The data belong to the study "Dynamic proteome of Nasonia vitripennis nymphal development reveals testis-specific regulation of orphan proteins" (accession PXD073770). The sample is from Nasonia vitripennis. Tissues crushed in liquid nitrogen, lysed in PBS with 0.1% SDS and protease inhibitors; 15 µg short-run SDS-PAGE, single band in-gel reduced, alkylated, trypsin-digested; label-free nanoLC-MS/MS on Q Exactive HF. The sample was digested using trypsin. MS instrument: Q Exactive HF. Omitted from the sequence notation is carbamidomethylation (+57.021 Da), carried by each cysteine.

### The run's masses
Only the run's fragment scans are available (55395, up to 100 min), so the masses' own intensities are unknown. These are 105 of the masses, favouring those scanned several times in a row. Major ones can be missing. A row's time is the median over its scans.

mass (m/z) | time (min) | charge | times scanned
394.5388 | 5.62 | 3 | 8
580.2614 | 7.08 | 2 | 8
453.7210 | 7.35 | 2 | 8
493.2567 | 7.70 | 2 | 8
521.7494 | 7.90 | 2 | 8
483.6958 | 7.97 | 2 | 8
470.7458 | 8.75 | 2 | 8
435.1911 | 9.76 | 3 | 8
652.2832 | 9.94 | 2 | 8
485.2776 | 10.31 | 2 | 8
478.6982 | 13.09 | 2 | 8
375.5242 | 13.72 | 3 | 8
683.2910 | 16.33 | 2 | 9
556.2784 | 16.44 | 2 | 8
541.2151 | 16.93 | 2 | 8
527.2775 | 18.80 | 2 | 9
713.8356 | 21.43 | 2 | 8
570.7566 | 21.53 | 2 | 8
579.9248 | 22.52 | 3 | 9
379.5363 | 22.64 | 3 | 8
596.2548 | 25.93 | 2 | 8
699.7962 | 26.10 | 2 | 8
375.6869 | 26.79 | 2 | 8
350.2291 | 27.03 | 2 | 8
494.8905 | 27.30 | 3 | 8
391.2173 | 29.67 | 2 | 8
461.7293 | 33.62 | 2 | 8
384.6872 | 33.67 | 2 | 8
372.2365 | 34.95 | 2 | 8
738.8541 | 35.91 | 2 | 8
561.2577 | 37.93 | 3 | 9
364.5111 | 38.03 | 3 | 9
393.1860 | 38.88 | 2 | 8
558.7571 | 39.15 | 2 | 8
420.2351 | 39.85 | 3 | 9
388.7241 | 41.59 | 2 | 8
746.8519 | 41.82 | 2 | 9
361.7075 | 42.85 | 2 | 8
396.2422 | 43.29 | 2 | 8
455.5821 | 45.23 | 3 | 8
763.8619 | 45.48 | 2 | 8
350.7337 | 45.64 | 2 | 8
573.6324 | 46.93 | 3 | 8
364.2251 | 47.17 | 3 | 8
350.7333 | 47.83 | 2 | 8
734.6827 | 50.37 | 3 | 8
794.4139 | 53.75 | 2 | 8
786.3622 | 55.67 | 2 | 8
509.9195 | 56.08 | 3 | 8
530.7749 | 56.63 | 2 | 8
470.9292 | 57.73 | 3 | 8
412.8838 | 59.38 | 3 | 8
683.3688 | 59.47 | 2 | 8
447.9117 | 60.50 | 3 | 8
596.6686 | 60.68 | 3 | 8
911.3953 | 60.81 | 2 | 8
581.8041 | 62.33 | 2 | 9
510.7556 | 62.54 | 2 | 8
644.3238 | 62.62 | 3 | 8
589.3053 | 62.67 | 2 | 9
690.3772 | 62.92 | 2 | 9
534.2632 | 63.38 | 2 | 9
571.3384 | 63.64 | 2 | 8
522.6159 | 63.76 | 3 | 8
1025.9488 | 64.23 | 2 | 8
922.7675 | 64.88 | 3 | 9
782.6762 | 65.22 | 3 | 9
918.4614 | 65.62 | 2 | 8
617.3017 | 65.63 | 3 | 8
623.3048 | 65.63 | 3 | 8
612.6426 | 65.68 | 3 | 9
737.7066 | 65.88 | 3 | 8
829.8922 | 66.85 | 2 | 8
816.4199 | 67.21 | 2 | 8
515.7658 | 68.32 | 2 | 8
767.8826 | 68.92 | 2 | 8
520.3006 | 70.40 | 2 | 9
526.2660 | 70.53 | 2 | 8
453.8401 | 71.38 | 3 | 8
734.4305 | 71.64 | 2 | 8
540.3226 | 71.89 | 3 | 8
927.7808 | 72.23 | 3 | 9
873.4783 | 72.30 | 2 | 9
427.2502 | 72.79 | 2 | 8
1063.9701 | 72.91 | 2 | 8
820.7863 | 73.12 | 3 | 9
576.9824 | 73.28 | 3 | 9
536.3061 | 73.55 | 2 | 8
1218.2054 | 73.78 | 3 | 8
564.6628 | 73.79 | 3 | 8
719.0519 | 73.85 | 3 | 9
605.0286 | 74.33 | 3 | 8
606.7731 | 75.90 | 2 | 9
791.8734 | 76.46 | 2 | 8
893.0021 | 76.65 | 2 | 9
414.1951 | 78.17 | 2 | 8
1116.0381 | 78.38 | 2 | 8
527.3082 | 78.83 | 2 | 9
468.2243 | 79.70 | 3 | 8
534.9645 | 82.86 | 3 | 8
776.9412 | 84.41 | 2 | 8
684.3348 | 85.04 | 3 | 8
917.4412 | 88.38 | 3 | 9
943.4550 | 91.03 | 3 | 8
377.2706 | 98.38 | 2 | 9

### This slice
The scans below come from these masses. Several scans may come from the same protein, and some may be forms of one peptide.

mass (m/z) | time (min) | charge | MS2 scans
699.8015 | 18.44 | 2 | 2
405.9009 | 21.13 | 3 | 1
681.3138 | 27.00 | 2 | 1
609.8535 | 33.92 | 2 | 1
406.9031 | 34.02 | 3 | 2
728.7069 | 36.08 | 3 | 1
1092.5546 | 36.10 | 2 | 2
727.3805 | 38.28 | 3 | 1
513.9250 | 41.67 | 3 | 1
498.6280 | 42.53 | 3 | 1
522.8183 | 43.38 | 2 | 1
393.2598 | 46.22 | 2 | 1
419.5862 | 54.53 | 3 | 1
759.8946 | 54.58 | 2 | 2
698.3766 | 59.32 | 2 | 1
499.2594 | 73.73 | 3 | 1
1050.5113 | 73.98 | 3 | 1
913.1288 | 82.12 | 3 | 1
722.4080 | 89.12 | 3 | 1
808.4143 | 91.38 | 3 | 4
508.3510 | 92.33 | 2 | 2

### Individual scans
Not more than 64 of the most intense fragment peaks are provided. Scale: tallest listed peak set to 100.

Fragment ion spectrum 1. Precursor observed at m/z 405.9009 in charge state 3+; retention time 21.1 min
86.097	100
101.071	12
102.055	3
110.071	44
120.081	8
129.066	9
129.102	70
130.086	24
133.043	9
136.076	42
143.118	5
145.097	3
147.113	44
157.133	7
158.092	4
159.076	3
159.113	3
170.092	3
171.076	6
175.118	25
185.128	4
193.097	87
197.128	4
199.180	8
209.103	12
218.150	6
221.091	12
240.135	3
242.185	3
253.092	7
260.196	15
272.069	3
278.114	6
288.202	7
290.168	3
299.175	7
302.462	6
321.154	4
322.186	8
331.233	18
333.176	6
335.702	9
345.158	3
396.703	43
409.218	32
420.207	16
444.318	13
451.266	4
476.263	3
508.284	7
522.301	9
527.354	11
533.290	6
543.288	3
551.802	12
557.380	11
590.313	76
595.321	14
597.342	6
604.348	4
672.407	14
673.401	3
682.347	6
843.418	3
Fragment annotation: 147.113 (y1+ +K), 260.196 (y2+ +I), 331.233 (y3+ +A), 444.318 (y4+ +L), 604.348 (y5+ +C), 551.802 (y9++), 242.185 (b2+ +LK), 129.102 (y1-H2O+), 130.086 (y1-NH3+), 543.288 (y9-NH3++), 595.321 (b5-NH3+), 345.158 (int(CLA)), 86.097 (imm. L/I), 101.071 (imm. Q), 133.043 (imm. C(cam))
Possible peptides: {"LKQQNCLAIK": "99%"}
Protein: Phosphoribosylformylglycinamidine synthase (A0A7M7QV66)
Probably co-isolated: GYGLSGEK (2+), giving 221.091 (b2+), 278.114 (b3+), 333.176 (y3+), 420.207 (y4+), 533.290 (y5+), 590.313 (y6+)

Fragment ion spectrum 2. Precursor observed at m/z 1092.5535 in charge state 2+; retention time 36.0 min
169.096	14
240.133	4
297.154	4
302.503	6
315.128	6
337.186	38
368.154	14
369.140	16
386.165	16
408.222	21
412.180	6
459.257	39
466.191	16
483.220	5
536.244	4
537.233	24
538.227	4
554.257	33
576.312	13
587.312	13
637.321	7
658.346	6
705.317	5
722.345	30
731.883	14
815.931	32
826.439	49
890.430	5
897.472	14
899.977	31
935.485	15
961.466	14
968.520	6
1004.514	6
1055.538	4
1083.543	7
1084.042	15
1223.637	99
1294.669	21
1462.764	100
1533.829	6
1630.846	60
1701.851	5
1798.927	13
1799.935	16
Fragment annotation: 459.257 (y5+), 587.312 (y7+ +GA), 658.346 (y8+ +A), 826.439 (y10+ +PA), 897.472 (y11+ +A), 968.520 (y12+ +A), 1055.538 (y13+ +S), 1223.637 (y15+ +PA), 1294.669 (y16+ +A), 1462.764 (y18+ +PA), 731.883 (y18++), 1533.829 (y19+ +A), 1630.846 (y20+ +P), 815.931 (y20++), 1798.927 (y22+ +PA), 899.977 (y22++), 935.485 (y23++ +A), 315.128 (b3+ +QGQ[Deamidated]), 386.165 (b4+ +A), 483.220 (b5+ +P), 554.257 (b6+ +A), 722.345 (b8+ +PA), 890.430 (b10+ +PA), 961.466 (b11+ +A), 368.154 (b4-H2O+), 369.140 (b4-NH3+), 466.191 (b5-NH3+), 536.244 (b6-H2O+), 537.233 (b6-NH3+), 705.317 (b8-NH3+), 1083.543 (precursor-H2O++), 1084.042 (precursor-NH3++), 169.096 (int(AP)), 240.133 (int(APA)), 297.154 (int(PAAG)), 337.186 (int(APAP)), 408.222 (int(PAPAA)), 1799.935 (y22+ isotope)
Possible peptides: {"QGQ[Deamidated]APAPAPAAPASAAPAAGAPSGAK": "90%"}
Protein: Dihydrolipoamide acetyltransferase component of pyruvate dehydrogenase complex (A0A7M7IP70)

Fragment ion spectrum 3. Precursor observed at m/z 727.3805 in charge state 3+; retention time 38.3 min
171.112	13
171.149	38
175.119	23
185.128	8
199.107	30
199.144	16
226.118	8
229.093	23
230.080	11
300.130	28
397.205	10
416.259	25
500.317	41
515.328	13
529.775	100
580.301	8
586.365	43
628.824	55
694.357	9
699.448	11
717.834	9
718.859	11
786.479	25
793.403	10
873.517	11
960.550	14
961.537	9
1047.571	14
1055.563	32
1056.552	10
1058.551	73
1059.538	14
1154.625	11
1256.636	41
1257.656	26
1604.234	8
Fragment annotation: 175.119 (y1+ +R), 416.259 (y4+ +GLA), 515.328 (y5+ +V), 586.365 (y6+ +A), 699.448 (y7+ +L), 786.479 (y8+ +S), 873.517 (y9+ +S), 960.550 (y10+ +S), 1047.571 (y11+ +S)
Possible peptides: {"TKENEDKSSISSSSLAVGLAR with an M+1 precursor": "90%"}
Protein: diphthine methyl ester synthase (100120480, A0A7M7M255)

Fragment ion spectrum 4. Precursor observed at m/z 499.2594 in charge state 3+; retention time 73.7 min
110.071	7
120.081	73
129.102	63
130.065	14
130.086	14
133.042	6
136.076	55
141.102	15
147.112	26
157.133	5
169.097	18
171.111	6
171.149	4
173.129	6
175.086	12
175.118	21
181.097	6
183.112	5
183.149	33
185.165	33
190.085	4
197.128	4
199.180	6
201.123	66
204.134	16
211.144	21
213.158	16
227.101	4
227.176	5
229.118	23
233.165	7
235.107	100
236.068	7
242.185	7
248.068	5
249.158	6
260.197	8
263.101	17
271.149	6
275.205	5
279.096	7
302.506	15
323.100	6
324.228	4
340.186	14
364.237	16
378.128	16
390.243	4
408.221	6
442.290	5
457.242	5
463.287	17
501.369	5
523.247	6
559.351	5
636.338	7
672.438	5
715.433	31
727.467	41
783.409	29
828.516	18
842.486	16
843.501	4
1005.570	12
Fragment annotation: 147.112 (y1+ +K), 275.205 (y2+ +K), 501.369 (y4+ +LL), 727.467 (y6+ +PE), 364.237 (y6++), 842.486 (y7+ +D), 263.101 (b2+ +DF), 378.128 (b3+ +D), 129.102 (y1-H2O+), 130.086 (y1-NH3+), 235.107 (a2+), 340.186 (int(PEL)), 120.081 (imm. F), 136.076 (imm. Y)
Possible peptides: {"DFDLYDPELLKK": "99%"}
Protein: RIB43A-like with coiled-coils protein 2 (100123488, A0A7M7G8G2)

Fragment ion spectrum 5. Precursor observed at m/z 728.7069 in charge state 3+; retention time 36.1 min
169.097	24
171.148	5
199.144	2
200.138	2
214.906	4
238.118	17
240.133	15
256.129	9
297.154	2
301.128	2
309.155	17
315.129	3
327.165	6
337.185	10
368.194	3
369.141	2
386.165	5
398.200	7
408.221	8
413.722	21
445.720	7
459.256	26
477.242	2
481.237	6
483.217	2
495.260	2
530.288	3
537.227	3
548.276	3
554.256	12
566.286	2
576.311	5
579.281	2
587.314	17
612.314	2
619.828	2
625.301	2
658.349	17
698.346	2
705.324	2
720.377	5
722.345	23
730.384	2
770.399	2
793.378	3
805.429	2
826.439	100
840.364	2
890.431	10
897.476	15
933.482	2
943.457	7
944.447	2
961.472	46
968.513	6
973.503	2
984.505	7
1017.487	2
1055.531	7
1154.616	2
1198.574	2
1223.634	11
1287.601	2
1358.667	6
Same neutral mass as scan 2, at another charge and at about the same time. Shared peaks include that scan's b11+, y5+, y7+, y8+, y10+, y11+, y12+ and y15+.
Fragment annotation: 459.256 (y5+), 530.288 (y6+ +A), 587.314 (y7+ +G), 658.349 (y8+ +A), 826.439 (y10+ +PA), 413.722 (y10++), 897.476 (y11+ +A), 968.513 (y12+ +A), 1223.634 (y15+ +PAS), 315.129 (b3+ +QGQ[Deamidated]), 386.165 (b4+ +A), 483.217 (b5+ +P), 554.256 (b6+ +A), 722.345 (b8+ +PA), 890.431 (b10+ +PA), 961.472 (b11+ +A), 1358.667 (b16+), 200.138 (y2-H2O+), 369.141 (b4-NH3+), 537.227 (b6-NH3+), 705.324 (b8-NH3+), 943.457 (b11-H2O+), 944.447 (b11-NH3+), 1198.574 (b14-H2O+), 933.482 (a11+), 169.097 (int(AP)), 238.118 (int(PAS-H2O)), 240.133 (int(APA)), 256.129 (int(PAS)), 297.154 (int(PAAG)), 327.165 (int(APAS)), 337.185 (int(APAP)), 368.194 (int(PAAGA)), 398.200 (int(PASAA)), 408.221 (int(PAPAA))
Possible peptides: {"QGQ[Deamidated]APAPAPAAPASAAPAAGAPSGAK": "95%"}
Protein: Dihydrolipoamide acetyltransferase component of pyruvate dehydrogenase complex (A0A7M7IP70)

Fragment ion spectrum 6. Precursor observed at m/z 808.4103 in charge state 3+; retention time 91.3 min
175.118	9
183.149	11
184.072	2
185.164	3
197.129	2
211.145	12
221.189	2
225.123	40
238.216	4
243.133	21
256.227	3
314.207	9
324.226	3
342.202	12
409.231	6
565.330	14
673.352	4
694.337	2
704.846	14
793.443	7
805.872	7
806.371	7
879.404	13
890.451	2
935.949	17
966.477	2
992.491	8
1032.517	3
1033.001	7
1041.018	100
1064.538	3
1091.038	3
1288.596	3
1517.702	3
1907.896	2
Fragment annotation: none
Possible peptides: none found

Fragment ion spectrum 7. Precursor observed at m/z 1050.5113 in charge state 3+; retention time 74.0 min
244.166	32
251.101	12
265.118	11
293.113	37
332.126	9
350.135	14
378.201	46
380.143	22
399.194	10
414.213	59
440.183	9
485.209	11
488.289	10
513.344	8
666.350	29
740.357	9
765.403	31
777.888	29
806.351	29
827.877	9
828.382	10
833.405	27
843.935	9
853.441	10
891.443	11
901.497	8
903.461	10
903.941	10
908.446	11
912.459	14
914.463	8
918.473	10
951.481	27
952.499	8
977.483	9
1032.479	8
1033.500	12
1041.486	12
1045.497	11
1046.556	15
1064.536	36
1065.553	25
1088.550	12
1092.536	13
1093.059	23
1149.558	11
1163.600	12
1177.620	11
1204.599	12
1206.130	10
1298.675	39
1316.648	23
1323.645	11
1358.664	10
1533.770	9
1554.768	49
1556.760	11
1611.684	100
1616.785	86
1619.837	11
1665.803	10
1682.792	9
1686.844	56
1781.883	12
Fragment annotation: none
Possible peptides: no peptide assigned

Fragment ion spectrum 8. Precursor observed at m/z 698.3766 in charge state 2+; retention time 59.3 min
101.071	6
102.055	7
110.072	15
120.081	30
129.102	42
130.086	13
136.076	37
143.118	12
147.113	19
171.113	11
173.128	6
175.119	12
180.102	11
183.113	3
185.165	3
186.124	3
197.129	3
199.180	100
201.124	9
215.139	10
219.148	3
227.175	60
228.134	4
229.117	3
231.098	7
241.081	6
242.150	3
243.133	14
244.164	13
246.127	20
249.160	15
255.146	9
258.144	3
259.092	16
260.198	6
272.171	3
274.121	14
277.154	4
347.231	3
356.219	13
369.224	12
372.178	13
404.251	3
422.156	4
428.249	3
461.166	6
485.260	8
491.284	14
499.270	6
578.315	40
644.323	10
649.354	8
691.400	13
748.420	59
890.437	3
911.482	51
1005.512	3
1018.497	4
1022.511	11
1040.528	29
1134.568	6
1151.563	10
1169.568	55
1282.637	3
Fragment annotation: 147.113 (y1+ +K), 260.198 (y2+ +I), 347.231 (y3+ +S), 404.251 (y4+ +G), 491.284 (y5+ +S), 578.315 (y6+ +S), 691.400 (y7+ +L), 748.420 (y8+ +G), 911.482 (y9+ +Y), 1040.528 (y10+ +E), 1169.568 (y11+ +E), 1282.637 (y12+ +L), 227.175 (b2+ +LL), 356.219 (b3+ +E), 485.260 (b4+ +E), 129.102 (y1-H2O+), 130.086 (y1-NH3+), 1022.511 (y10-H2O+), 1151.563 (y11-H2O+), 199.180 (a2+), 143.118 (int(GL-CO)), 171.113 (int(GL)), 173.128 (int(LS-CO)), 183.113 (int(LS-H2O)), 201.124 (int(LS)), 215.139 (int(LE-CO)), 231.098 (int(EE-CO)), 241.081 (int(EE-H2O)), 243.133 (int(LE)), 258.144 (int(GLS)), 259.092 (int(EE)), 372.178 (int(LEE)), 422.156 (int(EEY)), 102.055 (imm. E), 136.076 (imm. Y)
Possible peptides: {"LLEEYGLSSGSIK": "90%"}
Protein: Dihydrolipoamide acetyltransferase component of pyruvate dehydrogenase complex (A0A7M7IP70)

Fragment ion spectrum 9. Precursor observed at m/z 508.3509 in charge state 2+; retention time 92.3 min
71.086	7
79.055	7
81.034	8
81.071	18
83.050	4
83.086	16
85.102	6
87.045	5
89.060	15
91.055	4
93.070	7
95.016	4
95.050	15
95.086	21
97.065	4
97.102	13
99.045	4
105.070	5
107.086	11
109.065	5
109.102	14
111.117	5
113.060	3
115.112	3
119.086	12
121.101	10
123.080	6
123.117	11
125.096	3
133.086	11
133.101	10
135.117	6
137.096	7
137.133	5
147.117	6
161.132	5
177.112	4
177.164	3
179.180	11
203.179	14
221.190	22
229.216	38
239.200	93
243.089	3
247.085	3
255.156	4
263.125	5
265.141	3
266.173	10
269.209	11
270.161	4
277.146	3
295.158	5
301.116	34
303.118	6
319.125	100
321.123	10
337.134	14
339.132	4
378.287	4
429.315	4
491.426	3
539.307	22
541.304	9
Fragment annotation: none
Possible peptides: no reliable match

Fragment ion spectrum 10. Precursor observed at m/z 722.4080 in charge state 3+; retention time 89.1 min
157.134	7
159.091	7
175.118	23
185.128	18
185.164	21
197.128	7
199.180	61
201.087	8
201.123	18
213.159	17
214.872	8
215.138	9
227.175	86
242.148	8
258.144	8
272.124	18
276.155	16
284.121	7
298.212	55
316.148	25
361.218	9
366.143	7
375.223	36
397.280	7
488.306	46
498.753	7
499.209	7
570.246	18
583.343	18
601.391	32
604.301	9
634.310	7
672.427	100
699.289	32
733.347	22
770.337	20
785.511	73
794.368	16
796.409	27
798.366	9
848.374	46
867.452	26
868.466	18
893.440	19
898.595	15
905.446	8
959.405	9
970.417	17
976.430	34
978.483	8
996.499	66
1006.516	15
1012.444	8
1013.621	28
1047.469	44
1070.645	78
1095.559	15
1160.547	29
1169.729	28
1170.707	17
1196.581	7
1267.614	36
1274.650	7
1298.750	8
Fragment annotation: 276.155 (y2+ +EK), 375.223 (y3+ +V), 488.306 (y4+ +I), 601.391 (y5+ +I), 672.427 (y6+ +A), 785.511 (y7+ +I), 898.595 (y8+ +L), 1013.621 (y9+ +D), 1070.645 (y10+ +G), 1298.750 (y12+ +EV), 227.175 (b2+ +IL), 298.212 (b3+ +A), 867.452 (b9+), 996.499 (b10+ +E), 1095.559 (b11+ +V), 1267.614 (b13+ +GD), 258.144 (y2-H2O+), 978.483 (b10-H2O+), 199.180 (a2+), 157.134 (int(LA-CO)), 185.128 (int(LA)), 185.164 (int(IV-CO)), 201.087 (int(AE)), 213.159 (int(IV)), 272.124 (int(VGD)), 284.121 (int(PEG)), 397.280 (int(AIIV)), 570.246 (int(PEGSQA))
Possible peptides: {"ILAPEGSQAEVGDLIAIIVEK": "99%"}
Protein: Dihydrolipoamide acetyltransferase component of pyruvate dehydrogenase complex (A0A7M7IP70)

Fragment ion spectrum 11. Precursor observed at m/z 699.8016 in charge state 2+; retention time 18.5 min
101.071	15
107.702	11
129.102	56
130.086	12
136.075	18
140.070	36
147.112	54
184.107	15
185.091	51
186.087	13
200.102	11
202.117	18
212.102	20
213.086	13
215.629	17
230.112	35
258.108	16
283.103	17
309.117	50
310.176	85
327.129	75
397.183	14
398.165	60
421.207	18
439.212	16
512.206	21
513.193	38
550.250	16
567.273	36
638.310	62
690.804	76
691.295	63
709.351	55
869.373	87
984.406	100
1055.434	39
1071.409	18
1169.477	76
Fragment annotation: 147.112 (y1+ +K), 310.176 (y2+ +Y), 439.212 (y3+ +E), 567.273 (y4+ +Q), 638.310 (y5+ +A), 709.351 (y6+ +A), 869.373 (y7+ +C), 984.406 (y8+ +D), 1055.434 (y9+ +A), 1169.477 (y10+ +N), 230.112 (b2+ +QT), 129.102 (y1-H2O+), 130.086 (y1-NH3+), 421.207 (y3-H2O+), 550.250 (y4-NH3+), 212.102 (b2-H2O+), 213.086 (b2-NH3+), 327.129 (b3-NH3+), 397.183 (b4-H2O+), 398.165 (b4-NH3+), 512.206 (b5-H2O+), 513.193 (b5-NH3+), 1071.409 (b10-H2O+), 101.071 (a1+), 202.117 (a2+), 690.804 (precursor-H2O++), 691.295 (precursor-NH3++), 186.087 (int(NA)), 200.102 (int(AQ)), 258.108 (int(QE)), 136.075 (imm. Y)
Possible peptides: {"QTNADCAAQEYK": "99%"}
Protein: Phosphoribosylformylglycinamidine synthase (A0A7M7QV66)

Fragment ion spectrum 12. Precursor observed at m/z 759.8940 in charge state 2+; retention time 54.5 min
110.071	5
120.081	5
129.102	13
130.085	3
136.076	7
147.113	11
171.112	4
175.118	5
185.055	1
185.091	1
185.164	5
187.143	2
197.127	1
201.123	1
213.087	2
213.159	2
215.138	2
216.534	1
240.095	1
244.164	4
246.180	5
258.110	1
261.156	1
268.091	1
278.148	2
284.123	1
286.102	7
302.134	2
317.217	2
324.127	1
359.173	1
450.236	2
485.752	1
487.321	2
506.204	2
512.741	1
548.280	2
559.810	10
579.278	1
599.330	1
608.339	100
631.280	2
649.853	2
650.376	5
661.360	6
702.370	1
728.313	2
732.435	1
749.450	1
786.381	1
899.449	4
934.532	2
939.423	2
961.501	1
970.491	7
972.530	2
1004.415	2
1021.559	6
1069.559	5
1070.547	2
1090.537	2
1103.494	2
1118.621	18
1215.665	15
Fragment annotation: 147.113 (y1+ +K), 246.180 (y2+ +V), 317.217 (y3+ +A), 487.321 (y5+ +GL), 650.376 (y6+ +Y), 749.450 (y7+ +V), 934.532 (y9+ +GQ), 1021.559 (y10+ +S), 1118.621 (y11+ +P), 559.810 (y11++), 1215.665 (y12+ +P), 608.339 (y12++), 702.370 (y14++ +ST), 129.102 (y1-H2O+), 130.085 (y1-NH3+), 599.330 (y12-H2O++), 649.853 (y13-H2O++), 185.055 (b2-H2O+), 286.102 (b3-H2O+), 171.112 (int(GL)), 185.091 (int(PS)), 136.076 (imm. Y)
Possible peptides: {"DSTPPSGQVYGLAVK": "99%"}
Protein: Dihydrolipoamide acetyltransferase component of pyruvate dehydrogenase complex (A0A7M7IP70)

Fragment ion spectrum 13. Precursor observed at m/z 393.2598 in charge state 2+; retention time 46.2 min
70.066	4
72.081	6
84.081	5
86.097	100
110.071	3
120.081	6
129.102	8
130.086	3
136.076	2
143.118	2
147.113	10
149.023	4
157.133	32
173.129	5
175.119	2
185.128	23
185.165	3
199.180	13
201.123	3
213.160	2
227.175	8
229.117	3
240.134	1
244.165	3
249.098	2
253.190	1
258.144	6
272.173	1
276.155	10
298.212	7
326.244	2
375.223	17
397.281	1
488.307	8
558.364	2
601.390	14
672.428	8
Fragment annotation: 147.113 (y1+ +K), 276.155 (y2+ +E), 375.223 (y3+ +V), 488.307 (y4+ +I), 601.390 (y5+ +L), 672.428 (y6+ +A), 185.128 (b2+ +LA), 298.212 (b3+ +L), 129.102 (y1-H2O+), 130.086 (y1-NH3+), 258.144 (y2-H2O+), 157.133 (a2+), 185.165 (int(IV-CO)), 199.180 (int(LI-CO)), 201.123 (int(VE-CO)), 213.160 (int(IV)), 227.175 (int(LI)), 229.117 (int(VE)), 326.244 (int(LIV)), 397.281 (int(ALIV)), 72.081 (imm. V), 84.081 (imm. K-NH3), 86.097 (imm. L/I)
Possible peptides: {"LALIVEK": "50%", "IAIIVEK": "50%"}
These differ only by I and L, which have the same mass.
Protein: Dihydrolipoamide acetyltransferase component of pyruvate dehydrogenase complex (A0A7M7IP70)

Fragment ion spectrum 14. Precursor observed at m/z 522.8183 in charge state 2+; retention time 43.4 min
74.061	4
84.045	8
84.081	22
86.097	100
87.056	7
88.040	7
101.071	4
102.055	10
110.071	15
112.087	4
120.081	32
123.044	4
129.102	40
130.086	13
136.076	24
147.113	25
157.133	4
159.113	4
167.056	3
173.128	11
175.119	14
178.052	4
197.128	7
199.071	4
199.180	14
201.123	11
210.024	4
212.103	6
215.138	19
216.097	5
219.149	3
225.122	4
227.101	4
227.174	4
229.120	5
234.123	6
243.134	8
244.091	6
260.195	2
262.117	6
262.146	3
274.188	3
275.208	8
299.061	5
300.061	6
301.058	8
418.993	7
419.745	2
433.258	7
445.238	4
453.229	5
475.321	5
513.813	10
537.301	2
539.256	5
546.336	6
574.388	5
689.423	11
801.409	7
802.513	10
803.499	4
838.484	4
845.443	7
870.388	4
Fragment annotation: 147.113 (y1+ +K), 275.208 (y2+ +K), 475.321 (y4+ +SL), 574.388 (y5+ +V), 689.423 (y6+ +D), 802.513 (y7+ +L), 243.134 (b2+ +EL), 129.102 (y1-H2O+), 130.086 (y1-NH3+), 225.122 (b2-H2O+), 453.229 (b4-H2O+), 102.055 (a1+), 215.138 (a2+), 513.813 (precursor-H2O++), 84.045 (imm. E-H2O), 84.081 (imm. K-NH3), 86.097 (imm. L/I), 88.040 (imm. D)
Possible peptides: {"ELLDVSLKK": "99%"}
Protein: Dihydrolipoamide acetyltransferase component of pyruvate dehydrogenase complex (A0A7M7IP70)

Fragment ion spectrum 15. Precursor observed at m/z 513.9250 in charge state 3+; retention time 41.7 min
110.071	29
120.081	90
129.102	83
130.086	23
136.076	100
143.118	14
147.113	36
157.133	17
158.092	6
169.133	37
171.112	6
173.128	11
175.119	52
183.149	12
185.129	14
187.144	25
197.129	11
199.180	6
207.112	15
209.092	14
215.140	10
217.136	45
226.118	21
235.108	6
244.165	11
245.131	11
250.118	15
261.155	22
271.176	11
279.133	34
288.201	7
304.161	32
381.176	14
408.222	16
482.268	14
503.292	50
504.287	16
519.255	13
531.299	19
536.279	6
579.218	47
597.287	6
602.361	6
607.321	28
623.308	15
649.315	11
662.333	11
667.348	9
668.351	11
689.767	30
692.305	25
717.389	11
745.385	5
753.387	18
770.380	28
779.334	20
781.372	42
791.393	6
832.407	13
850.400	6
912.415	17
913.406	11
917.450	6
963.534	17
Fragment annotation: 147.113 (y1+ +K), 261.155 (y2+ +N), 408.222 (y3+ +F), 536.279 (y4+ +Q), 607.321 (y5+ +A), 304.161 (y5++), 917.450 (y7+ +FY), 649.315 (y11++), 623.308 (b6+), 770.380 (b7+ +F), 129.102 (y1-H2O+), 130.086 (y1-NH3+), 519.255 (y4-NH3+), 226.118 (b2-NH3+), 381.176 (int(PGPE)), 120.081 (imm. F), 136.076 (imm. Y)
Possible peptides: {"NKPGPEFYAQFNK": "99%"}
Protein: RIB43A-like with coiled-coils protein 2 (100123488, A0A7M7G8G2)

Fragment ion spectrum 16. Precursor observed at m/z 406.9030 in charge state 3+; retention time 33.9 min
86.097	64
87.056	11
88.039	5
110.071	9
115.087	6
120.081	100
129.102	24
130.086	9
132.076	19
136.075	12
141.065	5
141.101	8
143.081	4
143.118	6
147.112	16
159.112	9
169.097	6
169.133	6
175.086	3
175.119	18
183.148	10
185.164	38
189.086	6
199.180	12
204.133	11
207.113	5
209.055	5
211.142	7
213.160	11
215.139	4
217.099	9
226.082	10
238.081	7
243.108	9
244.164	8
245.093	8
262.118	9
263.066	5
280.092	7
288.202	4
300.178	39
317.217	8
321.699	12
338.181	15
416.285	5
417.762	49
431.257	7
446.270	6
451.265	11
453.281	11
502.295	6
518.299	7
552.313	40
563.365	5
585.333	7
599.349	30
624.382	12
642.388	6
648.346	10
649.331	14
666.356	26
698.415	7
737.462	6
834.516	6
Fragment annotation: 147.112 (y1+ +K), 204.133 (y2+ +G), 317.217 (y3+ +I), 159.112 (y3++), 416.285 (y4+ +V), 624.382 (y6+ +AH), 737.462 (y7+ +L), 834.516 (y8+ +P), 417.762 (y8++), 453.281 (y9++ +A), 243.108 (b2+ +NQ), 666.356 (b7+), 129.102 (y1-H2O+), 130.086 (y1-NH3+), 226.082 (b2-NH3+), 648.346 (b7-H2O+), 649.331 (b7-NH3+), 87.056 (a1+), 86.097 (imm. L/I), 110.071 (imm. H)
Possible peptides: {"NQAAPLAHVIGK": "99%"}
Protein: Phosphoribosylformylglycinamidine synthase (A0A7M7QV66)

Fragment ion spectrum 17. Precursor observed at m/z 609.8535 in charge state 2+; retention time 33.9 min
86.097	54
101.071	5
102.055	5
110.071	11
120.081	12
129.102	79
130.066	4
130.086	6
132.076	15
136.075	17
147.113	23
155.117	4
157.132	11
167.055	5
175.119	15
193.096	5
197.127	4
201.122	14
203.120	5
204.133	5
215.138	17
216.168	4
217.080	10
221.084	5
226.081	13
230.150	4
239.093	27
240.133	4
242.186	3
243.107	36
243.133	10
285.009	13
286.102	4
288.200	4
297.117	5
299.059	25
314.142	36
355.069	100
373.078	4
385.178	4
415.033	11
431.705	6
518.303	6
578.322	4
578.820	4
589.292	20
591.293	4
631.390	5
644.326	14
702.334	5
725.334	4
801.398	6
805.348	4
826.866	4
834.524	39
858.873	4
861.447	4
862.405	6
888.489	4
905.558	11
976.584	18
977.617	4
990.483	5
The same neutral mass as scan 16, at another charge and at about the same time. Shared peaks include that scan's b2+, y1+, y2+ and y8+.
Fragment annotation: 147.113 (y1+ +K), 204.133 (y2+ +G), 834.524 (y8+), 905.558 (y9+ +A), 976.584 (y10+ +A), 243.107 (b2+ +NQ), 314.142 (b3+ +A), 385.178 (b4+ +A), 129.102 (y1-H2O+), 130.086 (y1-NH3+), 226.081 (b2-NH3+), 297.117 (b3-NH3+), 240.133 (int(AAP)), 518.303 (int(PLAHV)), 631.390 (int(PLAHVI)), 86.097 (imm. L/I), 101.071 (imm. Q), 110.071 (imm. H)
Possible peptides: {"NQAAPLAHVIGK": "90%"}
Protein: Phosphoribosylformylglycinamidine synthase (A0A7M7QV66)

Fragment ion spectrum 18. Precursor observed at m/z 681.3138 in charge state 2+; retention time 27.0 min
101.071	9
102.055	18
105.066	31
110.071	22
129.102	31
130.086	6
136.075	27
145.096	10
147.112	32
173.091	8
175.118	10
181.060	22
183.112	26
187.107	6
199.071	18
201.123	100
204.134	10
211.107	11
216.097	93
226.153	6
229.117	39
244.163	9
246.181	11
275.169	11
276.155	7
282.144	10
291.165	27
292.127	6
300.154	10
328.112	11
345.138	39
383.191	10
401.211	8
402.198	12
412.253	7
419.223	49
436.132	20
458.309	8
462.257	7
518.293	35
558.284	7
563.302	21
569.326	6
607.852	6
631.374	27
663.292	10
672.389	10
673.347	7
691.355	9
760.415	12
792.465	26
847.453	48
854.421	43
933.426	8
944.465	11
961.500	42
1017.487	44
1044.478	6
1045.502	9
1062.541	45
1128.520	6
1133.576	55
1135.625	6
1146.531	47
Fragment annotation: 147.112 (y1+ +K), 276.155 (y2+ +E), 462.257 (y4+ +SV), 563.302 (y5+ +T), 691.355 (y6+ +Q), 854.421 (y7+ +Y), 1017.487 (y8+ +Y), 1146.531 (y9+ +E), 216.097 (b2+ +SQ), 345.138 (b3+ +E), 129.102 (y1-H2O+), 130.086 (y1-NH3+), 673.347 (y6-H2O+), 1128.520 (y9-H2O+), 199.071 (b2-NH3+), 328.112 (b3-NH3+), 101.071 (imm. Q), 102.055 (imm. E), 136.075 (imm. Y)
Possible peptides: {"SQEYYQTSVEK": "99%"}
Protein: Serpin domain-containing protein (A0A7M7Q012)
Probably co-isolated: EVATNSELVQSGK (2+), giving 204.134 (y2+), 229.117 (b2+), 291.165 (y3+), 300.154 (b3+), 419.223 (y4+), 518.293 (y5+), 631.374 (y6+), 760.415 (y7+), 847.453 (y8+), 1062.541 (y10+), 1133.576 (y11+)

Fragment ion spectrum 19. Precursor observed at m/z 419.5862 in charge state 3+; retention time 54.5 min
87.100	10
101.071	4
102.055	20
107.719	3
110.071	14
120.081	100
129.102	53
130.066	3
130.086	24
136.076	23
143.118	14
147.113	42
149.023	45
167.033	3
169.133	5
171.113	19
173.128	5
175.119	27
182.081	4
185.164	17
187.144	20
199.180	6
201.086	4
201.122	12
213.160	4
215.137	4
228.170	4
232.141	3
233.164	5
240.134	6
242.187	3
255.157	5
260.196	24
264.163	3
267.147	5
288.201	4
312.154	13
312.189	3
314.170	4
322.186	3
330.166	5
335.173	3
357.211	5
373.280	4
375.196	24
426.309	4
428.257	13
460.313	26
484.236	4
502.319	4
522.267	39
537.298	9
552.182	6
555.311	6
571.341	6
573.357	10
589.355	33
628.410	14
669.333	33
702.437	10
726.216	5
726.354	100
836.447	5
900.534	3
Fragment annotation: 147.113 (y1+ +K), 260.196 (y2+ +L), 373.280 (y3+ +I), 187.144 (y3++), 460.313 (y4+ +S), 589.355 (y5+ +E), 702.437 (y6+ +L), 900.534 (y8+ +PT), 228.170 (b2+ +VK), 357.211 (b3+ +E), 555.311 (b5+ +PT), 129.102 (y1-H2O+), 130.086 (y1-NH3+), 242.187 (y2-H2O+), 571.341 (y5-H2O+), 537.298 (b5-H2O+), 312.154 (int(LES-H2O)), 312.189 (int(PTL)), 330.166 (int(LES)), 102.055 (imm. E)
Possible peptides: {"VKEPTLESILK": "99%"}
Protein: diphthine methyl ester synthase (100120480, A0A7M7M255)
Probably co-isolated: IGFFAER (2+), giving 171.113 (b2+), 175.119 (y1+), 375.196 (y3+), 522.267 (y4+), 669.333 (y5+), 726.354 (y6+)

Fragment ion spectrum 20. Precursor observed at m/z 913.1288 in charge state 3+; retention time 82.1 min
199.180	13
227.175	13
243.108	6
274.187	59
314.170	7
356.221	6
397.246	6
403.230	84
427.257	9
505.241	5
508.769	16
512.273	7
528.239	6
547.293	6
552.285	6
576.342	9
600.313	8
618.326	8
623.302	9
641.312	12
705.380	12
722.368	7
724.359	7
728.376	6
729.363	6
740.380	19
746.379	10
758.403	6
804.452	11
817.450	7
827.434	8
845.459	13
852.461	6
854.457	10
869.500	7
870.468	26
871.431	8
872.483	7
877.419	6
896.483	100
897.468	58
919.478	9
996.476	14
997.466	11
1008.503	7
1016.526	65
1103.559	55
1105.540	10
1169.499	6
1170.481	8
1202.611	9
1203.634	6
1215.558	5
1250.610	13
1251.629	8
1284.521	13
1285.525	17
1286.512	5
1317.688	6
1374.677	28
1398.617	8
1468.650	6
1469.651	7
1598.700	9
Fragment annotation: 576.342 (y6+), 705.380 (y7+ +E), 804.452 (y8+ +V), 919.478 (y9+ +D), 1016.526 (y10+ +P), 508.769 (y10++), 1103.559 (y11+ +S), 552.285 (y11++), 1202.611 (y12+ +V), 1374.677 (y14+ +GD), 547.293 (b6+), 618.326 (b7+ +A), 746.379 (b8+ +Q), 845.459 (b9+ +V), 1008.503 (b10+ +Y), 1250.610 (b12+ +NQ), 600.313 (b7-H2O+), 728.376 (b8-H2O+), 729.363 (b8-NH3+), 827.434 (b9-H2O+), 1105.540 (b11-NH3+), 505.241 (int(QVYN))
Possible peptides: {"LGGTAFAQVYNQLGDVSPDVESASAIK": "99%"}
Protein: Phosphoribosylformylglycinamidine synthase (A0A7M7QV66)

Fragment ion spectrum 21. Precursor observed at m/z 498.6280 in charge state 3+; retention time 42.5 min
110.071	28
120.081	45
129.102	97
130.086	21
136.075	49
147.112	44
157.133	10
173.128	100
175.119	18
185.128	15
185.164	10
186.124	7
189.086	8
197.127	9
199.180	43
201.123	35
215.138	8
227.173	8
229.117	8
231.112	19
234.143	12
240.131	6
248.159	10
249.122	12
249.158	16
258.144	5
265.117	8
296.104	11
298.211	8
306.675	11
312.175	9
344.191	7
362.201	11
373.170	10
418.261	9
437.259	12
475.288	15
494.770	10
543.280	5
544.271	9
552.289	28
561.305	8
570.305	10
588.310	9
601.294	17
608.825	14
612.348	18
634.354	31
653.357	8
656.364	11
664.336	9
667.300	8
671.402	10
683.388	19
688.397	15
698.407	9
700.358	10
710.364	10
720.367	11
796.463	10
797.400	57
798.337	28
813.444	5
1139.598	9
Fragment annotation: 147.112 (y1+ +K), 234.143 (y2+ +S), 362.201 (y3+ +Q), 475.288 (y4+ +I), 612.348 (y5+ +H), 306.675 (y5++), 683.388 (y6+ +A), 796.463 (y7+ +L), 1139.598 (y10+ +EDV), 570.305 (y10++), 634.354 (y11++ +K), 227.173 (b2+ +LL), 698.407 (b6+), 129.102 (y1-H2O+), 130.086 (y1-NH3+), 344.191 (y3-H2O+), 561.305 (y10-H2O++), 199.180 (a2+), 373.170 (int(KED)), 110.071 (imm. H)
Possible peptides: {"LLKEDVLAHIQSK": "99%"}
Protein: Dihydrolipoamide acetyltransferase component of pyruvate dehydrogenase complex (A0A7M7IP70)

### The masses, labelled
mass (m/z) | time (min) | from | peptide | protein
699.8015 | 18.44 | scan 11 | QTNADCAAQEYK | Phosphoribosylformylglycinamidine synthase (A0A7M7QV66)
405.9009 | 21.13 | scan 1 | LKQQNCLAIK | Phosphoribosylformylglycinamidine synthase (A0A7M7QV66)
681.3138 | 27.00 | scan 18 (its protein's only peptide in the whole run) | SQEYYQTSVEK | Serpin domain-containing protein (A0A7M7Q012) (rests on one peptide)
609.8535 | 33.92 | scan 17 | NQAAPLAHVIGK | Phosphoribosylformylglycinamidine synthase (A0A7M7QV66)
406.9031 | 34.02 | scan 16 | NQAAPLAHVIGK | Phosphoribosylformylglycinamidine synthase (A0A7M7QV66)
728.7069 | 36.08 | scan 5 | QGQ[Deamidated]APAPAPAAPASAAPAAGAPSGAK | Dihydrolipoamide acetyltransferase component of pyruvate dehydrogenase complex (A0A7M7IP70)
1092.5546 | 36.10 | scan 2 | QGQ[Deamidated]APAPAPAAPASAAPAAGAPSGAK | Dihydrolipoamide acetyltransferase component of pyruvate dehydrogenase complex (A0A7M7IP70)
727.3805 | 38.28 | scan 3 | TKENEDKSSISSSSLAVGLAR with an M+1 precursor | diphthine methyl ester synthase (A0A7M7M255)
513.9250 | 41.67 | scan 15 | NKPGPEFYAQFNK | RIB43A-like with coiled-coils protein 2 (A0A7M7G8G2)
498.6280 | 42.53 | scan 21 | LLKEDVLAHIQSK | Dihydrolipoamide acetyltransferase component of pyruvate dehydrogenase complex (A0A7M7IP70)
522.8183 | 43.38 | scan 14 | ELLDVSLKK | Dihydrolipoamide acetyltransferase component of pyruvate dehydrogenase complex (A0A7M7IP70)
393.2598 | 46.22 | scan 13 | LALIVEK (I or L uncertain) | Dihydrolipoamide acetyltransferase component of pyruvate dehydrogenase complex (A0A7M7IP70)
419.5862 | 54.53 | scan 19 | VKEPTLESILK | diphthine methyl ester synthase (A0A7M7M255)
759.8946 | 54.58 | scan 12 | DSTPPSGQVYGLAVK | Dihydrolipoamide acetyltransferase component of pyruvate dehydrogenase complex (A0A7M7IP70)
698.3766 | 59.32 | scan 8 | LLEEYGLSSGSIK | Dihydrolipoamide acetyltransferase component of pyruvate dehydrogenase complex (A0A7M7IP70)
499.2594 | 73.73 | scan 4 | DFDLYDPELLKK | RIB43A-like with coiled-coils protein 2 (A0A7M7G8G2)
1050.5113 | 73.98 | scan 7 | no label | -
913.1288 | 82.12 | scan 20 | LGGTAFAQVYNQLGDVSPDVESASAIK | Phosphoribosylformylglycinamidine synthase (A0A7M7QV66)
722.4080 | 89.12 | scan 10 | ILAPEGSQAEVGDLIAIIVEK | Dihydrolipoamide acetyltransferase component of pyruvate dehydrogenase complex (A0A7M7IP70)
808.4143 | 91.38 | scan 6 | no label | -
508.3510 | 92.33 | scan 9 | no label | -

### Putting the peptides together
- Scans 1, 11, 16, 17 and 20: 4 peptides of Phosphoribosylformylglycinamidine synthase (A0A7M7QV66). These scans cover residues 863-889, 971-982, 1024-1035 and 1237-1246 of its 1324 residues.
- Scans 2, 5, 8, 10, 12, 13, 14 and 21: 7 peptides of Dihydrolipoamide acetyltransferase component of pyruvate dehydrogenase complex (A0A7M7IP70). These scans cover residues 224-244, 259-299, 301-313, 321-333 and 545-553 of its 603 residues.
- Scans 3 and 19: 2 peptides of diphthine methyl ester synthase (100120480, A0A7M7M255). These scans cover residues 167-177 and 205-225 of its 283 residues.
- Scans 4 and 15: 2 peptides of RIB43A-like with coiled-coils protein 2 (100123488, A0A7M7G8G2). These scans cover residues 112-123 and 364-376 of its 379 residues.